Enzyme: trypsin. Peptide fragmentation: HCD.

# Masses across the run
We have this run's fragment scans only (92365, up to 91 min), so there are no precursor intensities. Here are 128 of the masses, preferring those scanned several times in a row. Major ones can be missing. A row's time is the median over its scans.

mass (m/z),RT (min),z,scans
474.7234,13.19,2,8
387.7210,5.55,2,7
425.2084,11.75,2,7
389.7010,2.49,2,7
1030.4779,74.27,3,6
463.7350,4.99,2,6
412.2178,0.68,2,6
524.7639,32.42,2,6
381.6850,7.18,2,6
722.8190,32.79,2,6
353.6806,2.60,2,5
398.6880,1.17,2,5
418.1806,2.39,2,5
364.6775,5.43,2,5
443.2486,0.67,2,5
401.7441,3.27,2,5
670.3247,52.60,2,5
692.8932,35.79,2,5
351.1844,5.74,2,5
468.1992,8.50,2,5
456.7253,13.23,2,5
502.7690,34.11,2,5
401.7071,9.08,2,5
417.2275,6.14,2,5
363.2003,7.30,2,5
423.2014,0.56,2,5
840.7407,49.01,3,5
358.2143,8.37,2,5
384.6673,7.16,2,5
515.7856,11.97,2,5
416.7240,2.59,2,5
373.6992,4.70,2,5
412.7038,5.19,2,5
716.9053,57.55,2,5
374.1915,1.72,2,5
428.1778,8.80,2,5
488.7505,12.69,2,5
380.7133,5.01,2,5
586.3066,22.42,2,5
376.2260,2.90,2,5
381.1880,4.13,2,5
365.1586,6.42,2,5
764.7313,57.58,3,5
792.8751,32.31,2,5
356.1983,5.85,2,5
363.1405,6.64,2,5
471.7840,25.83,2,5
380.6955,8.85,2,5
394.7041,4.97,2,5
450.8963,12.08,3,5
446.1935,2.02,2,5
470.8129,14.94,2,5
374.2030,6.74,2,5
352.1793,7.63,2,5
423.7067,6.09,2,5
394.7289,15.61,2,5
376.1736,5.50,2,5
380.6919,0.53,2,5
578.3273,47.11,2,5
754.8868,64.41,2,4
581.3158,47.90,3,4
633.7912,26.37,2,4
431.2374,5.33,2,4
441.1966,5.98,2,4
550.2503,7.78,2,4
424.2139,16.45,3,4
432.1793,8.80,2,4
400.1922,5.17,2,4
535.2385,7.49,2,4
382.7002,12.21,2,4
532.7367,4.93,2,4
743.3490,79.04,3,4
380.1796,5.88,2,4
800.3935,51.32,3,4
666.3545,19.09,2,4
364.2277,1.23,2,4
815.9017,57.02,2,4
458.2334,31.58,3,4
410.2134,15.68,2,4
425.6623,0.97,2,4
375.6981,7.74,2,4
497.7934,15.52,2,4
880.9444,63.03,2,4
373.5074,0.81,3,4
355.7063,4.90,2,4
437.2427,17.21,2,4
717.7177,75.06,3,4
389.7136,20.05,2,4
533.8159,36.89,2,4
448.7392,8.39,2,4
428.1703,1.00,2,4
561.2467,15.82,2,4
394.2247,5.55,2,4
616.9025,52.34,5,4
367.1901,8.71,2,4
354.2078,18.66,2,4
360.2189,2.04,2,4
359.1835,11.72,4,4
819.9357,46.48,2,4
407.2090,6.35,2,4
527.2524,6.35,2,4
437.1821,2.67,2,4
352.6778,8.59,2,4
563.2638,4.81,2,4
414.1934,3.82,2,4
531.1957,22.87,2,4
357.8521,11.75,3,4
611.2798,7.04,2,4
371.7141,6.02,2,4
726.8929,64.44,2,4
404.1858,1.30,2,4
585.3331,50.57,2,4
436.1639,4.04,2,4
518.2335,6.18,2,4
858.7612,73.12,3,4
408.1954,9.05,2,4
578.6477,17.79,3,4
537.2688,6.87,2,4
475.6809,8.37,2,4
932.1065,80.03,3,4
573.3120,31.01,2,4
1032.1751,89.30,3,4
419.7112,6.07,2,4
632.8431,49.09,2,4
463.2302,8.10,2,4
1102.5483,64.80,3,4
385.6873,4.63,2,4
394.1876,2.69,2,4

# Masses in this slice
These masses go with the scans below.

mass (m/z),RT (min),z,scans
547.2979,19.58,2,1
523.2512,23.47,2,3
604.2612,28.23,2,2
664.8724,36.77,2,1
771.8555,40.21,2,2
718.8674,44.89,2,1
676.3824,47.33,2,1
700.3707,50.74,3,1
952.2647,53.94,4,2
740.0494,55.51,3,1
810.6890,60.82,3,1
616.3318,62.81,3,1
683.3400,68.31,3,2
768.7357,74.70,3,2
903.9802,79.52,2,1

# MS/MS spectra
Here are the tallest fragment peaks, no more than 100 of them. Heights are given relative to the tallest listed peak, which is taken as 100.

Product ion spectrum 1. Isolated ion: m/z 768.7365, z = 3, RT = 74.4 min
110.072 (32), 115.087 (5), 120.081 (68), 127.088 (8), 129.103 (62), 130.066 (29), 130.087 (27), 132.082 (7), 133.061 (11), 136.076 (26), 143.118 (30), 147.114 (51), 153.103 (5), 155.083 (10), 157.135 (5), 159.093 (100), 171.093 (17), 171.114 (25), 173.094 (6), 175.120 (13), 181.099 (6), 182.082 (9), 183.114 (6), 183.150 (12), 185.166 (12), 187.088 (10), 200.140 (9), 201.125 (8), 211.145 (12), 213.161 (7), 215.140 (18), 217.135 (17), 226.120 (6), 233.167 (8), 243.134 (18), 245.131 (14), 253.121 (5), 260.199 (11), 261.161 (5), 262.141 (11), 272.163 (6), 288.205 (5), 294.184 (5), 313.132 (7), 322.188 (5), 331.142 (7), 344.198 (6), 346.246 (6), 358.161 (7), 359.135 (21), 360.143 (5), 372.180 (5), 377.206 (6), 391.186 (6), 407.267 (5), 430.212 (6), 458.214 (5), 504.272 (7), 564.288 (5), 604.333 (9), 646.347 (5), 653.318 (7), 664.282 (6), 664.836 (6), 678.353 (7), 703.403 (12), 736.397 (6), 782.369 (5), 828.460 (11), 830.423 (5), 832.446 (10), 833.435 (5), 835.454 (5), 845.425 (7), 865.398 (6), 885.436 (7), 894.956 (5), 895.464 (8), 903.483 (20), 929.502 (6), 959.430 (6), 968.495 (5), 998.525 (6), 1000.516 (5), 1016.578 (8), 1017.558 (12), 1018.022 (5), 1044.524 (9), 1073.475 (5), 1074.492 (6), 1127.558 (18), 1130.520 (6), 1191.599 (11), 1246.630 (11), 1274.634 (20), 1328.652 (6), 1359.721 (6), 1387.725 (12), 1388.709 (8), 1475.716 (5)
Ranked matches:
1. GLTPFVTIFHFDTPQVLEDK | 0.99
Matched peaks: 110.072 (imm. H); 120.081 (imm. F); 129.103 (y1-H2O); 130.087 (y1-NH3); 143.118 (a2); 147.114 (y1); 153.103 (b2-H2O); 171.114 (b2); 187.088 (y3-H2O^2); 262.141 (y2); 272.163 (b3); 344.198 (int(PFV)); 358.161 (int(LED)); 391.186 (y3); 504.272 (y4); 664.836 (y11^2); 678.353 (y17^3); 828.460 (y7); 845.425 (y14^2); 894.956 (y15^2); 895.464 (y15^2 13C); 929.502 (y8); 968.495 (y16^2); 1044.524 (y9); 1191.599 (y10); 1328.652 (y11); 1475.716 (y12)

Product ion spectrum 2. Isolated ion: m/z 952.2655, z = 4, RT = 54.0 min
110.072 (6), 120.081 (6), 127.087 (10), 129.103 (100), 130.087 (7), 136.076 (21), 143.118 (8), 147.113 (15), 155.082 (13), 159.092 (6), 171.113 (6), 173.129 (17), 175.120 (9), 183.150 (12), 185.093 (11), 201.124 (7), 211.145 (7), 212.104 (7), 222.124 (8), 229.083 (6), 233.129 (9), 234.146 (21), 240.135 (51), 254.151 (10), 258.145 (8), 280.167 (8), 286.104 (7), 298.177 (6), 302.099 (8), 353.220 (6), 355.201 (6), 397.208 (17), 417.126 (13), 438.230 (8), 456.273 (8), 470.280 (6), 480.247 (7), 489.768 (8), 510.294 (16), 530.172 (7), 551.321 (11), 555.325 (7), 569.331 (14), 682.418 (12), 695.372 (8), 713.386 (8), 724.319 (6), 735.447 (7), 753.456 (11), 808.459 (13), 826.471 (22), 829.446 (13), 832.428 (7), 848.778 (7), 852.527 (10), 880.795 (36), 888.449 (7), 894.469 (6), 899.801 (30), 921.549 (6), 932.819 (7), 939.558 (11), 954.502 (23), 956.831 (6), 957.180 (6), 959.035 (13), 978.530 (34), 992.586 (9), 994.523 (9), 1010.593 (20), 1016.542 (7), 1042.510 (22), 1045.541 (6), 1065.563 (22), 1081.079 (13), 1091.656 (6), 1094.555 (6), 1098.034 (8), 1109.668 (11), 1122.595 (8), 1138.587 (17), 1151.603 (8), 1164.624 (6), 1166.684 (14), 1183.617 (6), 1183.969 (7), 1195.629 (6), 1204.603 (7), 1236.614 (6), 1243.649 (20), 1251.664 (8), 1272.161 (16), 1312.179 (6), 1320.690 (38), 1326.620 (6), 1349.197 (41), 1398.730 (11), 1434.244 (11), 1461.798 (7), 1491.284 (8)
Ranked matches:
1. EKPSIGSIIAVGPGPIDEEGNRKPLSVSPGNTVLYSK | 0.90
Matched peaks: 129.103 (y1-H2O); 130.087 (y1-NH3); 136.076 (imm. Y); 147.113 (y1); 212.104 (int(GPG)); 234.146 (y2); 240.135 (b2-H2O); 254.151 (int(VGP)); 258.145 (b2); 280.167 (int(PSI-H2O)); 298.177 (int(PSI)); 355.201 (b3); 397.208 (y3); 456.273 (int(GNRK)); 480.247 (int(PGPID)); 489.768 (y9^2); 510.294 (y4); 959.035 (y18^2); 978.530 (y9); 1065.563 (y10); 1164.624 (y11); 1251.664 (y12); 1461.798 (y14)

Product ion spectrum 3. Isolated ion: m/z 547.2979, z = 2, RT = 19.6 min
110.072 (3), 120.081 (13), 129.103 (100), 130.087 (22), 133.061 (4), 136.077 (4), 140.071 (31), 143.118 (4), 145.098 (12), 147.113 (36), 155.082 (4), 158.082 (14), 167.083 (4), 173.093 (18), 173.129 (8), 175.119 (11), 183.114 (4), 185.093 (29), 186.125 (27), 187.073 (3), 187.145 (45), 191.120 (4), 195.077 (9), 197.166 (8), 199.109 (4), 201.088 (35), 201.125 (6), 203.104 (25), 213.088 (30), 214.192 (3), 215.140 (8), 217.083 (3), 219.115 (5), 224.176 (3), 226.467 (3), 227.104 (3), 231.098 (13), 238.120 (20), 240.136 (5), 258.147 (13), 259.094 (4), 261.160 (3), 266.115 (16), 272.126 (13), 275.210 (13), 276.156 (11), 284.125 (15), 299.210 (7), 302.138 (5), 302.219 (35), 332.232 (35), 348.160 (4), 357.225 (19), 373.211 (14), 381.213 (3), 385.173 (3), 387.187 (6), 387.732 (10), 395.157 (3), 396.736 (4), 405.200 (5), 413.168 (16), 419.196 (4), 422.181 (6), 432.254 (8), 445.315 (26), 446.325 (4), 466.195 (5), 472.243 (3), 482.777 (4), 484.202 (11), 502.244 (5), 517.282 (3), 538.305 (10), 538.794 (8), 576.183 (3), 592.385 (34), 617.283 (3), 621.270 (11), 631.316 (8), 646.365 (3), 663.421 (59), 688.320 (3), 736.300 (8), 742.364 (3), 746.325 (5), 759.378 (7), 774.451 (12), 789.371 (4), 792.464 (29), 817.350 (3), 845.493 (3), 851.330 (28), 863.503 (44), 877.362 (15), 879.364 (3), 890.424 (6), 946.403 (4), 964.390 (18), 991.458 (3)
Ranked matches:
1. ETAEAFLGKK | 0.99
Matched peaks: 120.081 (imm. F); 129.103 (y1-H2O); 130.087 (y1-NH3); 147.113 (y1); 203.104 (a2); 213.088 (b2-H2O); 231.098 (b2); 272.126 (int(AEA)); 275.210 (y2); 284.125 (b3-H2O); 299.210 (int(LGK)); 302.138 (b3); 332.232 (y3); 387.732 (y7-H2O^2); 396.736 (y7^2); 413.168 (b4-H2O); 419.196 (int(AEAF)); 432.254 (y8^2); 445.315 (y4); 482.777 (y9^2); 484.202 (b5-H2O); 592.385 (y5); 663.421 (y6); 774.451 (y7-H2O); 792.464 (y7); 845.493 (y8-H2O); 863.503 (y8)

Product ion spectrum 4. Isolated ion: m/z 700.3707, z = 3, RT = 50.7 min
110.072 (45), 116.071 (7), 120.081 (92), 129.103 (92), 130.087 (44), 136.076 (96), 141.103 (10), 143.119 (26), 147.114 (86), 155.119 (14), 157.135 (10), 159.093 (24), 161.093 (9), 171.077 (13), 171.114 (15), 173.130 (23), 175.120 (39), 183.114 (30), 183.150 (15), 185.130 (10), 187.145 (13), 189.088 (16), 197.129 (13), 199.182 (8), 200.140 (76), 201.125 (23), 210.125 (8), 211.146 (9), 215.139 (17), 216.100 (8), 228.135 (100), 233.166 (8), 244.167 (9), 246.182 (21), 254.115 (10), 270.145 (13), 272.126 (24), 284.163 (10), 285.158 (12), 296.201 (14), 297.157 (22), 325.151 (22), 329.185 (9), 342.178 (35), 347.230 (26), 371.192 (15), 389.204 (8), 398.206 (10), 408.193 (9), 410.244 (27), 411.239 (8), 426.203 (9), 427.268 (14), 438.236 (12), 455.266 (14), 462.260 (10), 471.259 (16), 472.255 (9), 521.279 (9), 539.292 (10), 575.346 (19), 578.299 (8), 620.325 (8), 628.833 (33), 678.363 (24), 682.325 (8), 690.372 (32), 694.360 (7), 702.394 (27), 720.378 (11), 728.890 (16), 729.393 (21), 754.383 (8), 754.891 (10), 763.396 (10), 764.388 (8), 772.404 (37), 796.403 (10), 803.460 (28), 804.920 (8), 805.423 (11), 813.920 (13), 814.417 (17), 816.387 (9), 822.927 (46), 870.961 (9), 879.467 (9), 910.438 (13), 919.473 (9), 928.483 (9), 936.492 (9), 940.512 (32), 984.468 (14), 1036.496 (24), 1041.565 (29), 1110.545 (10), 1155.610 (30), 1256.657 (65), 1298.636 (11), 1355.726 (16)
Ranked matches:
1. GGINLTSTVTNTHLDLDTVK | 0.99
Matched peaks: 110.072 (imm. H); 129.103 (y1-H2O); 130.087 (y1-NH3); 143.119 (int(GI-CO)); 147.114 (y1); 161.093 (int(TS-CO)); 171.077 (int(TS-H2O)); 171.114 (int(GI)); 173.130 (int(TV-CO)); 183.114 (int(TV-H2O)); 187.145 (int(LT-CO)); 189.088 (int(TS)); 197.129 (int(LT-H2O)); 200.140 (a3); 201.125 (int(TV)); 210.125 (b3-H2O); 215.139 (int(LT)); 216.100 (int(TN)); 228.135 (b3); 246.182 (y2); 285.158 (int(GIN)); 325.151 (b4-NH3); 329.185 (int(NLT)); 342.178 (b4); 347.230 (y3); 389.204 (int(TSTV)); 427.268 (a5); 438.236 (b5-NH3); 455.266 (b5); 462.260 (y4); 521.279 (y9^2); 539.292 (b6-NH3); 575.346 (y5); 578.299 (y10^2); 620.325 (y11-NH3^2); 628.833 (y11^2); 678.363 (y12^2); 690.372 (y6); 694.360 (precursor-H2O^3); 720.378 (y13-NH3^2); 728.890 (y13^2); 729.393 (y13^2 13C); 754.383 (b15-NH3^2); 754.891 (b15-NH3^2 13C); 763.396 (y14-H2O^2); 772.404 (y14^2); 803.460 (y7); 813.920 (y15-H2O^2); 814.417 (y15-NH3^2); 822.927 (y15^2); 870.961 (y16-NH3^2); 879.467 (y16^2); 936.492 (y17^2); 940.512 (y8); 1041.565 (y9); 1155.610 (y10); 1256.657 (y11); 1355.726 (y12)

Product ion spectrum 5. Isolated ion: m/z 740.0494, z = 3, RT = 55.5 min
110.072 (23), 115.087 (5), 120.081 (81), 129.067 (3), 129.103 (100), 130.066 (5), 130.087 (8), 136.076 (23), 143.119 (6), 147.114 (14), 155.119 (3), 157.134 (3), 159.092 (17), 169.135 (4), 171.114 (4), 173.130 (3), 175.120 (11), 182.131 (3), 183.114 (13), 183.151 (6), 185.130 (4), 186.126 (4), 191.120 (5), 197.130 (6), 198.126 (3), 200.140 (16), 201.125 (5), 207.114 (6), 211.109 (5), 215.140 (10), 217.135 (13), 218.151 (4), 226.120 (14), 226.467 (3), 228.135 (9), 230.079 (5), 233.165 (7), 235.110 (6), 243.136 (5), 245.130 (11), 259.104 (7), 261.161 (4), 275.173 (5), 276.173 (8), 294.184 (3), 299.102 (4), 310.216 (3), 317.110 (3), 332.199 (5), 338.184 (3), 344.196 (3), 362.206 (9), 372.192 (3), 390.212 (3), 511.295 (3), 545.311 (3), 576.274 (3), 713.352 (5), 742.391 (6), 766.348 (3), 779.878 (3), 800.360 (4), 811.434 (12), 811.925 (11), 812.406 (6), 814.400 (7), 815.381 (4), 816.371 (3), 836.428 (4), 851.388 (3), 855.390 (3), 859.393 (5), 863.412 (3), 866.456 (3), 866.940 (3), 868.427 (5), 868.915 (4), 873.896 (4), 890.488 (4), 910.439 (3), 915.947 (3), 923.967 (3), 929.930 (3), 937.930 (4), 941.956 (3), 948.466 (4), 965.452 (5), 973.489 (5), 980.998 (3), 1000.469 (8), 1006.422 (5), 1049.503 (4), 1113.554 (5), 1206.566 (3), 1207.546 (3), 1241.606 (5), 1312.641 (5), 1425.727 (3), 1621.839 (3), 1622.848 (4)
Ranked matches:
1. GSNLPQPVLAQIWTHADQSR | 0.99
Matched peaks: 110.072 (imm. H); 159.092 (imm. W); 175.120 (y1); 259.104 (b3); 344.196 (a4); 372.192 (b4); 390.212 (y3); 576.274 (y5); 713.352 (y12^2); 811.434 (y14^2); 866.456 (y15-H2O^2); 866.940 (y15-NH3^2); 923.967 (y16^2); 1000.469 (y8); 1113.554 (y9); 1241.606 (y10); 1312.641 (y11); 1425.727 (y12); 1621.839 (y14); 1622.848 (y14 13C)

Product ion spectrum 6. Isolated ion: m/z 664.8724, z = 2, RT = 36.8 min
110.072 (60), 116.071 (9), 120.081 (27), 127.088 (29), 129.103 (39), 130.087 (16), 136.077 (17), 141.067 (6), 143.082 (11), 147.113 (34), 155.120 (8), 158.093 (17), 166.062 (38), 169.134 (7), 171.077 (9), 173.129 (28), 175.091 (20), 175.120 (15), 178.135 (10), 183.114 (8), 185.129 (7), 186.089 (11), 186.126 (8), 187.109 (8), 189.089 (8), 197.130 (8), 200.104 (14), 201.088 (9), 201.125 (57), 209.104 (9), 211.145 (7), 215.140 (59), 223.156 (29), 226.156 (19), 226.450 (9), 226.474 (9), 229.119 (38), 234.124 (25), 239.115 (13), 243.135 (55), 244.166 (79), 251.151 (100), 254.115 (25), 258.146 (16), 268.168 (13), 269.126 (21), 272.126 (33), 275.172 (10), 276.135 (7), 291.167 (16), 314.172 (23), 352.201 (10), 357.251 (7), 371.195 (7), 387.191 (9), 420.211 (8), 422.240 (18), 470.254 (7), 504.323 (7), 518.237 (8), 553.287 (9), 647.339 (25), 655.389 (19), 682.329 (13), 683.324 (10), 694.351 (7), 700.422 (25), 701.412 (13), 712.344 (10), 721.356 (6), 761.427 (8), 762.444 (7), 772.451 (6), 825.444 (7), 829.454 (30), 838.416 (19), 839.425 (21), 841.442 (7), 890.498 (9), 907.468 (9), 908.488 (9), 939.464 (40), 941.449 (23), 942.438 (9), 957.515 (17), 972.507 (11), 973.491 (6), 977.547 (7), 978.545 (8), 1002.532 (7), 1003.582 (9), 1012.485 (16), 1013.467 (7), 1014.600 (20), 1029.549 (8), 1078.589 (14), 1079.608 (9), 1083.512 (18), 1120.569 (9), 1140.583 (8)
Ranked matches:
1. LHTGVGM[Oxidation]IFLPK | 0.99
Matched peaks: 110.072 (imm. H); 120.081 (imm. F); 129.103 (y1-H2O); 130.087 (y1-NH3); 147.113 (y1); 223.156 (a2); 226.156 (y2-H2O); 244.166 (y2); 251.151 (b2); 258.146 (int(TGV)); 352.201 (b3); 357.251 (y3); 504.323 (y4); 712.344 (b7); 825.444 (b8); 972.507 (b9); 977.547 (y9); 978.545 (y9 13C); 1014.600 (y10-CH4SO); 1078.589 (y10)
Probably mixed in: STTVTGVEMFQK [z=2] - 189.089 (b2); 275.172 (y2); 422.240 (y3); 682.329 (y5); 838.416 (y7); 939.464 (y8)

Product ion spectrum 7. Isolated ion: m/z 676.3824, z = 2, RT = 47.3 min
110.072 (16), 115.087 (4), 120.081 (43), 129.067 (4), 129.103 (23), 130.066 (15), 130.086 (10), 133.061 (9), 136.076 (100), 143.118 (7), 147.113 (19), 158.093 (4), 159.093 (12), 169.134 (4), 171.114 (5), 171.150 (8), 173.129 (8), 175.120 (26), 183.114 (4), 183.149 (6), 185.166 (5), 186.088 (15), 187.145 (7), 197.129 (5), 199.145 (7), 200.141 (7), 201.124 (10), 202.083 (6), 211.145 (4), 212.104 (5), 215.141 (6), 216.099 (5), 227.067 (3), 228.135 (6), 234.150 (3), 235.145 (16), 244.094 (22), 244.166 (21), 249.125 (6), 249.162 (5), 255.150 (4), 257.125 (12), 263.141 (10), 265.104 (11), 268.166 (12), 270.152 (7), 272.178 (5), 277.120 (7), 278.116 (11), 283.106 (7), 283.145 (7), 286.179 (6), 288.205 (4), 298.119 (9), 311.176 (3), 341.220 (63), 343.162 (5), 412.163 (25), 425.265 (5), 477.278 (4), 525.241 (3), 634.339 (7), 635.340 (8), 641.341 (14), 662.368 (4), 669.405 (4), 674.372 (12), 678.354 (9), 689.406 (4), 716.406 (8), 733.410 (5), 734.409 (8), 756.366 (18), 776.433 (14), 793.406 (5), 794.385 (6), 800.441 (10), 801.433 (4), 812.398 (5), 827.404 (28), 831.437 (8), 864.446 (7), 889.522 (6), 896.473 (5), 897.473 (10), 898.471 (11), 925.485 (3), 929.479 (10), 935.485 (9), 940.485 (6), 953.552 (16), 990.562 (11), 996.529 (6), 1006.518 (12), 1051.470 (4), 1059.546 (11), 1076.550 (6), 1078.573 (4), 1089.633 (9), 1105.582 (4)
Ranked matches:
1. YVVTLSSGGSILR | 0.99
Matched peaks: 136.076 (imm. Y); 158.093 (y1-NH3); 175.120 (y1); 202.083 (int(SGG)); 235.145 (a2); 263.141 (b2); 288.205 (y2); 689.406 (y7); 776.433 (y8); 864.446 (b9); 889.522 (y9); 990.562 (y10); 1089.633 (y11)
Probably mixed in: ANAVALGNYLMSK [z=2] - 147.113 (y1); 186.088 (b2); 257.125 (b3); 641.341 (y5); 812.398 (y7); 925.485 (y8); 996.529 (y9)

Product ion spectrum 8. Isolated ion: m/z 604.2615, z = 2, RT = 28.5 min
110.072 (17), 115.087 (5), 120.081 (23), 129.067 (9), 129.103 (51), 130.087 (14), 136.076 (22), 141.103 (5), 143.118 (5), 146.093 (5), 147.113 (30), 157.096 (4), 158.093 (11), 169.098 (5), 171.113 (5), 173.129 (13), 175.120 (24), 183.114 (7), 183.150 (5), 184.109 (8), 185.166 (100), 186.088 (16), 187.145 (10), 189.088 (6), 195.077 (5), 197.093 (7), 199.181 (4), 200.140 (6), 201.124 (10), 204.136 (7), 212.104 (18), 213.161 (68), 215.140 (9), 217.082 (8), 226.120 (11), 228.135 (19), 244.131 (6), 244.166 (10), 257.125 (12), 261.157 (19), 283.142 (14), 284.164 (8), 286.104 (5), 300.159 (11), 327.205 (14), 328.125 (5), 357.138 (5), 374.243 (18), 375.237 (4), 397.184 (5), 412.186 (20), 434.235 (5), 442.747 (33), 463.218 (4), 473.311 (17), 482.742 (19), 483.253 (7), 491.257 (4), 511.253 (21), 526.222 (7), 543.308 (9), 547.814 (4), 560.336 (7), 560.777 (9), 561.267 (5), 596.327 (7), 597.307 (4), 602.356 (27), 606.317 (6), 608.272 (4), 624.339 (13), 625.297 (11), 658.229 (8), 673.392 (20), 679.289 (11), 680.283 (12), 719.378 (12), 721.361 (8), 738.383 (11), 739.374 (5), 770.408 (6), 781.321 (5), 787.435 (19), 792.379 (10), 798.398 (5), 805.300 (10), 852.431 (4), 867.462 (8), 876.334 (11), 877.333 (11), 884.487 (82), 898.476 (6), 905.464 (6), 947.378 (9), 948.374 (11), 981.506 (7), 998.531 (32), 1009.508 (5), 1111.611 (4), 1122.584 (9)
Ranked matches:
1. AGVADDEM[Oxidation]AALE | 0.50
Matched peaks: 129.067 (b2); 200.140 (a3); 228.135 (b3); 679.289 (y6); 805.300 (b8); 876.334 (b9); 877.333 (b9 13C); 947.378 (b10); 948.374 (b10 13C)

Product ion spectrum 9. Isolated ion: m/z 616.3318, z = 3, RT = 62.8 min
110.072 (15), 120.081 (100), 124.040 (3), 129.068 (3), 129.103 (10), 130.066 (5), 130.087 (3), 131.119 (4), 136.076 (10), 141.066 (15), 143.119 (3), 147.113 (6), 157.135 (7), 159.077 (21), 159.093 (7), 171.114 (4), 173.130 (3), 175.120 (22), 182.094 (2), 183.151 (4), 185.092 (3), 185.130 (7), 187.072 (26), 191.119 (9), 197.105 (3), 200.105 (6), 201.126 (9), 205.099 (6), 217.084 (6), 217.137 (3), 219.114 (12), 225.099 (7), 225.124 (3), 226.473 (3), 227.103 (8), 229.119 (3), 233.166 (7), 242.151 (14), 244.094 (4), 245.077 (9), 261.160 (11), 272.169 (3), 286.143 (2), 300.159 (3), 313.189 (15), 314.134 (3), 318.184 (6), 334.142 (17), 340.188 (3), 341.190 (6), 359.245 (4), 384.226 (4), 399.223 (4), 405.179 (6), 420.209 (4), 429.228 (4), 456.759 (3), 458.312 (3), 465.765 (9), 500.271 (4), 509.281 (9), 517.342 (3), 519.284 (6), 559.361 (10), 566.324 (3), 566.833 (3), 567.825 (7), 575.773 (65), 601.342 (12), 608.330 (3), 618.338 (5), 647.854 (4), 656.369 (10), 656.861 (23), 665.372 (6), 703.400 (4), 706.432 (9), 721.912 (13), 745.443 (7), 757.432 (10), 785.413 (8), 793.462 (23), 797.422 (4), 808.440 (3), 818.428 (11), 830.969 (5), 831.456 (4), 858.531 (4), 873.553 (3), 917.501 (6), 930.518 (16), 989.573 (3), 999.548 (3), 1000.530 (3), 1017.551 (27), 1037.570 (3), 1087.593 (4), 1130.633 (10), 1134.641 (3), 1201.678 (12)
Ranked matches:
1. GEFALQALSHSFTVLAR | 0.99
Matched peaks: 110.072 (imm. H); 120.081 (imm. F); 157.135 (int(AL-CO)); 159.077 (a2); 173.130 (int(LS-CO)); 175.120 (y1); 185.130 (int(AL)); 187.072 (b2); 191.119 (int(FA-CO)); 197.105 (int(SH-CO)); 200.105 (int(QA)); 201.126 (int(LS)); 219.114 (int(FA)); 225.099 (int(SH)); 242.151 (int(LQ)); 313.189 (int(ALQ)); 334.142 (b3); 359.245 (y3); 384.226 (int(ALQA)); 405.179 (b4); 456.759 (y8-H2O^2); 458.312 (y4); 465.765 (y8^2); 500.271 (y9-H2O^2); 509.281 (y9^2); 559.361 (y5); 601.342 (y11^2); 656.369 (y12-H2O^2); 656.861 (y12-NH3^2); 665.372 (y12^2); 706.432 (y6); 721.912 (y13^2); 757.432 (y14^2); 793.462 (y7); 830.969 (y15^2); 930.518 (y8); 999.548 (y9-H2O); 1000.530 (y9-NH3); 1017.551 (y9); 1130.633 (y10); 1201.678 (y11)

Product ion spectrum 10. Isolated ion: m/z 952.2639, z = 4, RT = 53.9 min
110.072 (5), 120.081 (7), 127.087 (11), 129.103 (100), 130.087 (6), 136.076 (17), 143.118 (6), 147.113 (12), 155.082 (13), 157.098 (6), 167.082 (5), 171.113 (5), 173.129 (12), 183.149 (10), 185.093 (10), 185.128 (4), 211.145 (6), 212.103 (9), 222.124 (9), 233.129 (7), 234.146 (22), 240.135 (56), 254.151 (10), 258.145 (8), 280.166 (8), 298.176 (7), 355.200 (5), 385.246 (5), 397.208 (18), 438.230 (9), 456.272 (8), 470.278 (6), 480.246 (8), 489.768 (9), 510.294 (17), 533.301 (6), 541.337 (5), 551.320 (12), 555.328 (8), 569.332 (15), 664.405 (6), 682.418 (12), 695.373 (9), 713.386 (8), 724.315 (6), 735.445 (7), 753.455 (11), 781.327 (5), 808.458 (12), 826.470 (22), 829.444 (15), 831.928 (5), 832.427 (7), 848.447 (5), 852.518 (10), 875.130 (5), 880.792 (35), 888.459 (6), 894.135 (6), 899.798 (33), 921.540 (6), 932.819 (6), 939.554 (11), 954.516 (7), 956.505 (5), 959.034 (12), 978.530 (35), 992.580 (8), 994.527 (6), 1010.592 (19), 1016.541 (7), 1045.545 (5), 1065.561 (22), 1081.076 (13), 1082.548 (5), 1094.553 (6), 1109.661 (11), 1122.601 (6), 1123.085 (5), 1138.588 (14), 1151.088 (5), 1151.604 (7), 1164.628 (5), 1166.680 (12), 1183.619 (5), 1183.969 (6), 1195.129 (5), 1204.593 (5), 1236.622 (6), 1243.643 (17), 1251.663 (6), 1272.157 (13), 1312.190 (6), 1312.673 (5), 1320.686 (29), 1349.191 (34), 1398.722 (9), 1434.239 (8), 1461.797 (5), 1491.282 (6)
Same precursor as scan 2 and at about the same time. The peaks in common include that scan's y4, y9, y9^2, y10, y11, y12, y14 and y18^2.
Ranked matches:
1. EKPSIGSIIAVGPGPIDEEGNRKPLSVSPGNTVLYSK | 0.90
Matched peaks: 129.103 (y1-H2O); 130.087 (y1-NH3); 136.076 (imm. Y); 147.113 (y1); 212.103 (int(GPG)); 234.146 (y2); 240.135 (b2-H2O); 254.151 (int(VGP)); 258.145 (b2); 280.166 (int(PSI-H2O)); 298.176 (int(PSI)); 355.200 (b3); 385.246 (int(SIIA)); 397.208 (y3); 456.272 (int(GNRK)); 480.246 (int(PGPID)); 489.768 (y9^2); 510.294 (y4); 959.034 (y18^2); 978.530 (y9); 1065.561 (y10); 1164.628 (y11); 1251.663 (y12); 1461.797 (y14)

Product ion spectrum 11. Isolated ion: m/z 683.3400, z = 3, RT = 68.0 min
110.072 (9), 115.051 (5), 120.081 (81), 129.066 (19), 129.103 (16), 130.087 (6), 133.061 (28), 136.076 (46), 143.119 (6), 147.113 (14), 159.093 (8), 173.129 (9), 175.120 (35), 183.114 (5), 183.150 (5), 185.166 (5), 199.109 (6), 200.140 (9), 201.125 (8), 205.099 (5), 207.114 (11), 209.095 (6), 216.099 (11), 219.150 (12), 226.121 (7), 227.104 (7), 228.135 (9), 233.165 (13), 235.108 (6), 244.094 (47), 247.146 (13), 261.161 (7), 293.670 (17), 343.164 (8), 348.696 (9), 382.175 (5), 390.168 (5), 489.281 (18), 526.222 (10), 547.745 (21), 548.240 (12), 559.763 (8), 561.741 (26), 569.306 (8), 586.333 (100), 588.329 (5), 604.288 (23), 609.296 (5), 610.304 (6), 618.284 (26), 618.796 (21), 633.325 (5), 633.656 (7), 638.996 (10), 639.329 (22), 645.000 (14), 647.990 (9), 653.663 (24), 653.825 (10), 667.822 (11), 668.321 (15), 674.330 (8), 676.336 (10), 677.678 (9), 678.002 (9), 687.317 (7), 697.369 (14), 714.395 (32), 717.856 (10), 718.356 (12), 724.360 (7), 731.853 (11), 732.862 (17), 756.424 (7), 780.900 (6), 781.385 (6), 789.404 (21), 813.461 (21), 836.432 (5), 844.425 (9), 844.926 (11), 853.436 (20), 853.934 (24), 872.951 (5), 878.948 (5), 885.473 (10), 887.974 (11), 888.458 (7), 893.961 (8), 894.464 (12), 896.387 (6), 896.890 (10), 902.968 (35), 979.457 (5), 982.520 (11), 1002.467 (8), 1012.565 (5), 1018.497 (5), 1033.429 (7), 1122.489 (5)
Ranked matches:
1. VESNMLTEM[Oxidation]ALGGIPDINK | 0.80
2. VESNM[Oxidation]LTEMALGGIPDINK | 0.10
Same sequence; the site is what is uncertain.
Matched peaks under the best match: 129.103 (y1-H2O); 130.087 (y1-NH3); 147.113 (y1); 201.125 (a2); 261.161 (y2); 293.670 (y5^2); 489.281 (y4); 569.306 (y5-NH3); 586.333 (y5); 674.330 (b6); 677.678 (precursor-NH3^3); 756.424 (y7); 813.461 (y8); 1033.429 (b9-H2O); 1122.489 (b10)

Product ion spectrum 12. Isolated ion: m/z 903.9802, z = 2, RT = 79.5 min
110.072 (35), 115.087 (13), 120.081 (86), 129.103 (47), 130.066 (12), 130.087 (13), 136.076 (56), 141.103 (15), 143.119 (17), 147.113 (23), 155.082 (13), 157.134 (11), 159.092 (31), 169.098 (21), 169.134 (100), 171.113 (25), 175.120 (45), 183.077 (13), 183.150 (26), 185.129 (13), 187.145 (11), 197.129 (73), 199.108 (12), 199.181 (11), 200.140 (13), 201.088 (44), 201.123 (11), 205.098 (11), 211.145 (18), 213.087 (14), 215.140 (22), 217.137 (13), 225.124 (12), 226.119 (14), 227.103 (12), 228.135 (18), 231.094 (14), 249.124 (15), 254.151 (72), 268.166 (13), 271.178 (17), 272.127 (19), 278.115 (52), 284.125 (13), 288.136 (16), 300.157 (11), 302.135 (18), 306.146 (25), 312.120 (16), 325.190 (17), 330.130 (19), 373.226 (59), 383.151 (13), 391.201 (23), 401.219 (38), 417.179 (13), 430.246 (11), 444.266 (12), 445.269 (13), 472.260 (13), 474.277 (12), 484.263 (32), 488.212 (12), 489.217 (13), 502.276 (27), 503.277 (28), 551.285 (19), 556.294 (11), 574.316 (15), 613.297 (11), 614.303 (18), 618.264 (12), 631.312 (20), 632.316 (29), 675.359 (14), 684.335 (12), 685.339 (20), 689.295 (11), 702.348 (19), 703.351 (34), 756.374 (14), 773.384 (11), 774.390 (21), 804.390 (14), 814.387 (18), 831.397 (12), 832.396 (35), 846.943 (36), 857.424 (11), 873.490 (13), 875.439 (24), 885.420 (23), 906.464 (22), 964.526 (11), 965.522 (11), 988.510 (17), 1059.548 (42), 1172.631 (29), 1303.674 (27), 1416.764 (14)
Ranked matches:
1. YNILMIADEIQSGLAR | 0.90
Matched peaks: 136.076 (imm. Y); 175.120 (y1); 278.115 (b2); 391.201 (b3); 873.490 (y8); 988.510 (y9); 1059.548 (y10); 1172.631 (y11); 1303.674 (y12); 1416.764 (y13)

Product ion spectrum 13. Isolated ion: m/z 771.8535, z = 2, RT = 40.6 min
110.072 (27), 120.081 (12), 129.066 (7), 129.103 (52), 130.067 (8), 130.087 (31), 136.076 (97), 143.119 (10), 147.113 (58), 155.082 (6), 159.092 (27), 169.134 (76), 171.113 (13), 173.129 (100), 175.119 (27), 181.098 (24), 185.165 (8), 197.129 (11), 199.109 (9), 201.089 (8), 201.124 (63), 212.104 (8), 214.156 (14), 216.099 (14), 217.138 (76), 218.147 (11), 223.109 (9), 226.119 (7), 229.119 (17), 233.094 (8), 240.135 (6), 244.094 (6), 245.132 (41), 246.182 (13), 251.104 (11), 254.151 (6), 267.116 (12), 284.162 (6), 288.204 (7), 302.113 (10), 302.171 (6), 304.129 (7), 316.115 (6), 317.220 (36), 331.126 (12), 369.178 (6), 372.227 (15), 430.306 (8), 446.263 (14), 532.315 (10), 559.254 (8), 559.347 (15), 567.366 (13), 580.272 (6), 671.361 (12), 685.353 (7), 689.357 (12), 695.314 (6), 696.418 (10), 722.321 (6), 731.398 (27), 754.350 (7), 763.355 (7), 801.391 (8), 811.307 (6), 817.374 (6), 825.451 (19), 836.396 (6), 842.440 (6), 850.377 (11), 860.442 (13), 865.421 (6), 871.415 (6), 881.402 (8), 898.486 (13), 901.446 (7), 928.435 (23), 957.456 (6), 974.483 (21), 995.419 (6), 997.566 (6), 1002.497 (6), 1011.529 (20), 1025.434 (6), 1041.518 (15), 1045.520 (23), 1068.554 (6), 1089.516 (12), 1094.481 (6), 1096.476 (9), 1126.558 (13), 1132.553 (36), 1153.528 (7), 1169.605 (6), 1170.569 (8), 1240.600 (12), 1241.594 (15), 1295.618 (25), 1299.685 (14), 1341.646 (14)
Ranked matches:
1. WDAELGGEHMELR | 0.90
Matched peaks: 110.072 (imm. H); 159.092 (imm. W); 175.119 (y1); 288.204 (y2); 302.113 (b2); 685.353 (y5); 763.355 (precursor-NH3^2); 871.415 (y7); 928.435 (y8); 995.419 (b9); 1041.518 (y9); 1153.528 (y10-NH3); 1170.569 (y10); 1241.594 (y11)
Probably mixed in: LMYSANEGDIEGIK [z=2] - 147.113 (y1); 245.132 (b2); 317.220 (y3); 446.263 (y4); 559.347 (y5); 731.398 (y7); 860.442 (y8); 974.483 (y9); 1045.520 (y10); 1094.481 (b10); 1132.553 (y11); 1295.618 (y12)

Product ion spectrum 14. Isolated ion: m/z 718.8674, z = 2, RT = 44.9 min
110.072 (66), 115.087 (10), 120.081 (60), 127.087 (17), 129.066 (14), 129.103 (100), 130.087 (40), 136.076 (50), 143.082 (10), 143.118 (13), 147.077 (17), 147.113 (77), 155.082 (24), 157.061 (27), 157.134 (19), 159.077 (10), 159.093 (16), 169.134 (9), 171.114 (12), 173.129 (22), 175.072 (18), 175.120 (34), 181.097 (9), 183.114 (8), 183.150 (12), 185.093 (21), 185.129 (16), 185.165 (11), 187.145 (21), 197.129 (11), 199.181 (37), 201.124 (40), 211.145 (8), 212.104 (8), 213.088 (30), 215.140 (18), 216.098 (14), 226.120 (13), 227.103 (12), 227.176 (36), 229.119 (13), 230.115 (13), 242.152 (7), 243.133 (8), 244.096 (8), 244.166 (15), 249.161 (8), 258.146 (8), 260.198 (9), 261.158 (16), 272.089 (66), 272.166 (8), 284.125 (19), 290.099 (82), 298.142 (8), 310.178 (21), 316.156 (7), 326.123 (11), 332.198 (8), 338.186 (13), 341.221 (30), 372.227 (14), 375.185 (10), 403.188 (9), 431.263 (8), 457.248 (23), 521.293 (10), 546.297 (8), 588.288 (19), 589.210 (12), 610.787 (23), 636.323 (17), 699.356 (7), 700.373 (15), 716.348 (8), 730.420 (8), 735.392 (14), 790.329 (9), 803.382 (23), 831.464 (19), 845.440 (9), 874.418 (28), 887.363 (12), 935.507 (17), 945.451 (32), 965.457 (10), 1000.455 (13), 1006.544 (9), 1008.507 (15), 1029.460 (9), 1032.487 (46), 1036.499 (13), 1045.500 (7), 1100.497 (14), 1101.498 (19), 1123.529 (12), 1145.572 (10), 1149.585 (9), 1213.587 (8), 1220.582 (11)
Ranked matches:
1. GPEFASIVN[Deamidated]SVTSK | 0.90
Matched peaks: 120.081 (imm. F); 127.087 (a2); 129.103 (y1-H2O); 130.087 (y1-NH3); 147.113 (y1); 155.082 (b2); 284.125 (b3); 521.293 (y5); 636.323 (y6); 735.392 (y7); 935.507 (y9); 1006.544 (y10)

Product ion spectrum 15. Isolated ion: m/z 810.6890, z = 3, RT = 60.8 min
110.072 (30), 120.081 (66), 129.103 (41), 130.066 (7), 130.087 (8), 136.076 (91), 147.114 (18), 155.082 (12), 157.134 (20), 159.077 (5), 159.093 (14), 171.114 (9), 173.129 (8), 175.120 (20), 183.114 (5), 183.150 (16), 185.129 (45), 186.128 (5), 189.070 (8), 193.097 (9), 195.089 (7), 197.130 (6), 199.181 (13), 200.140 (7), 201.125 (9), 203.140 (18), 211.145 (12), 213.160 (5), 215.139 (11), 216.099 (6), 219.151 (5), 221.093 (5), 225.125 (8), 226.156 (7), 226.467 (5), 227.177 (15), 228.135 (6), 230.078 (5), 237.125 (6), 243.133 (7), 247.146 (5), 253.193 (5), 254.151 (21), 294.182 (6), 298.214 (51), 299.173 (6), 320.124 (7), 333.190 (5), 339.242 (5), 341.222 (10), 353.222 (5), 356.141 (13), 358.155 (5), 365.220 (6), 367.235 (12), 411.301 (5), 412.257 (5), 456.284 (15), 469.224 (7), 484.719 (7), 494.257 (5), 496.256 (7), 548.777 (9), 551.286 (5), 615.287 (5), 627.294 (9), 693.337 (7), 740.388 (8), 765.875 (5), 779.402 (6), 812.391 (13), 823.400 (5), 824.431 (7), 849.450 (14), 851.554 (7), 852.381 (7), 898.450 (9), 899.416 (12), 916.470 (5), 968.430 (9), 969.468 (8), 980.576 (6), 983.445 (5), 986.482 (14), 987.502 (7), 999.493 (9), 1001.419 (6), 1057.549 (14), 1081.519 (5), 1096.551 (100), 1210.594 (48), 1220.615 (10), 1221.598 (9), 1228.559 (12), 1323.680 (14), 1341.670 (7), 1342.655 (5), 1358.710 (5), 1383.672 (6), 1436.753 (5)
Ranked matches:
1. MGYNDFGDFYYAHGQLGEAFK | 0.99
Matched peaks: 110.072 (imm. H); 120.081 (imm. F); 129.103 (y1-H2O); 130.087 (y1-NH3); 136.076 (imm. Y); 147.114 (y1); 183.114 (y3^2); 189.070 (b2); 294.182 (y2); 299.173 (int(GQL)); 320.124 (int(DFG)); 365.220 (y3); 494.257 (y4); 551.286 (y5); 765.875 (y13^2); 823.400 (y14^2); 849.450 (y8); 1057.549 (y10); 1220.615 (y11); 1383.672 (y12)

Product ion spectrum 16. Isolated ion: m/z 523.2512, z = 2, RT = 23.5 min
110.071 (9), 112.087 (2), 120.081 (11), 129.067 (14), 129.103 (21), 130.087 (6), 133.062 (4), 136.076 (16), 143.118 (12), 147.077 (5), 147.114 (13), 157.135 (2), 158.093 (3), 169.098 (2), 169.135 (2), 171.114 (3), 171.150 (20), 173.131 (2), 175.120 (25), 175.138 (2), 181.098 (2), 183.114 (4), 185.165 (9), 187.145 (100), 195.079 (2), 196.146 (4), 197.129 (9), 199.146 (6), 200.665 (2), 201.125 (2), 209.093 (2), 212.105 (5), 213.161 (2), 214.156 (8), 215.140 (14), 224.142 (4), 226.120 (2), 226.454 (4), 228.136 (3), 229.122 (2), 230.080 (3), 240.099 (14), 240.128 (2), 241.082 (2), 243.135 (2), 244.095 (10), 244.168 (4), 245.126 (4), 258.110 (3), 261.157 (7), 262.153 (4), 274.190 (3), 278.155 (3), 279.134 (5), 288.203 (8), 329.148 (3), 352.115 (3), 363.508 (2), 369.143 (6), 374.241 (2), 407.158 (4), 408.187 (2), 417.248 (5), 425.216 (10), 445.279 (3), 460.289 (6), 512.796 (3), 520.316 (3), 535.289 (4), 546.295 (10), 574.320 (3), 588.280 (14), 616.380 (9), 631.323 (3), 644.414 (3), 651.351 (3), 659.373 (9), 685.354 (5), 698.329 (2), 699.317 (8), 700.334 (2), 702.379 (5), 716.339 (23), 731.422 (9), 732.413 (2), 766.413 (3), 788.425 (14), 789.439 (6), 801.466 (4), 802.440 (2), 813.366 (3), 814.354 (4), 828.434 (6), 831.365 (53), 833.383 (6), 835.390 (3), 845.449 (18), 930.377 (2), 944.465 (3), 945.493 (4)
Ranked matches:
1. TLDQYYSR | 0.99
Matched peaks: 112.087 (imm. R-NH3); 136.076 (imm. Y); 158.093 (y1-NH3); 175.120 (y1); 187.145 (a2); 197.129 (b2-H2O); 215.140 (b2); 244.095 (int(DQ)); 245.126 (y2-NH3); 262.153 (y2); 407.158 (int(DQY)); 408.187 (y3-NH3); 425.216 (y3); 588.280 (y4); 698.329 (y5-H2O); 699.317 (y5-NH3); 716.339 (y5); 831.365 (y6)
Probably mixed in: QLVQEALNK [z=2] - 147.114 (y1); 261.157 (y2); 374.241 (y3); 445.279 (y4); 574.320 (y5); 702.379 (y6)

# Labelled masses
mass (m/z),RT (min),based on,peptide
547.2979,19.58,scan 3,ETAEAFLGKK
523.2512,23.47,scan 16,TLDQYYSR
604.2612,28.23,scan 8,AGVADDEM[Oxidation]AALE (uncertain)
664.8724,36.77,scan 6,LHTGVGM[Oxidation]IFLPK
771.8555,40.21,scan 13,WDAELGGEHMELR
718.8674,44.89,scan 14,GPEFASIVN[Deamidated]SVTSK
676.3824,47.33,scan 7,YVVTLSSGGSILR
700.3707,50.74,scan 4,GGINLTSTVTNTHLDLDTVK
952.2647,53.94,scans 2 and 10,EKPSIGSIIAVGPGPIDEEGNRKPLSVSPGNTVLYSK
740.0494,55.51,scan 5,GSNLPQPVLAQIWTHADQSR
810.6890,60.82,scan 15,MGYNDFGDFYYAHGQLGEAFK
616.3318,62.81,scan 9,GEFALQALSHSFTVLAR
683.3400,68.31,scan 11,VESNMLTEM[Oxidation]ALGGIPDINK (site uncertain)
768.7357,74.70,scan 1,GLTPFVTIFHFDTPQVLEDK
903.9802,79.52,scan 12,YNILMIADEIQSGLAR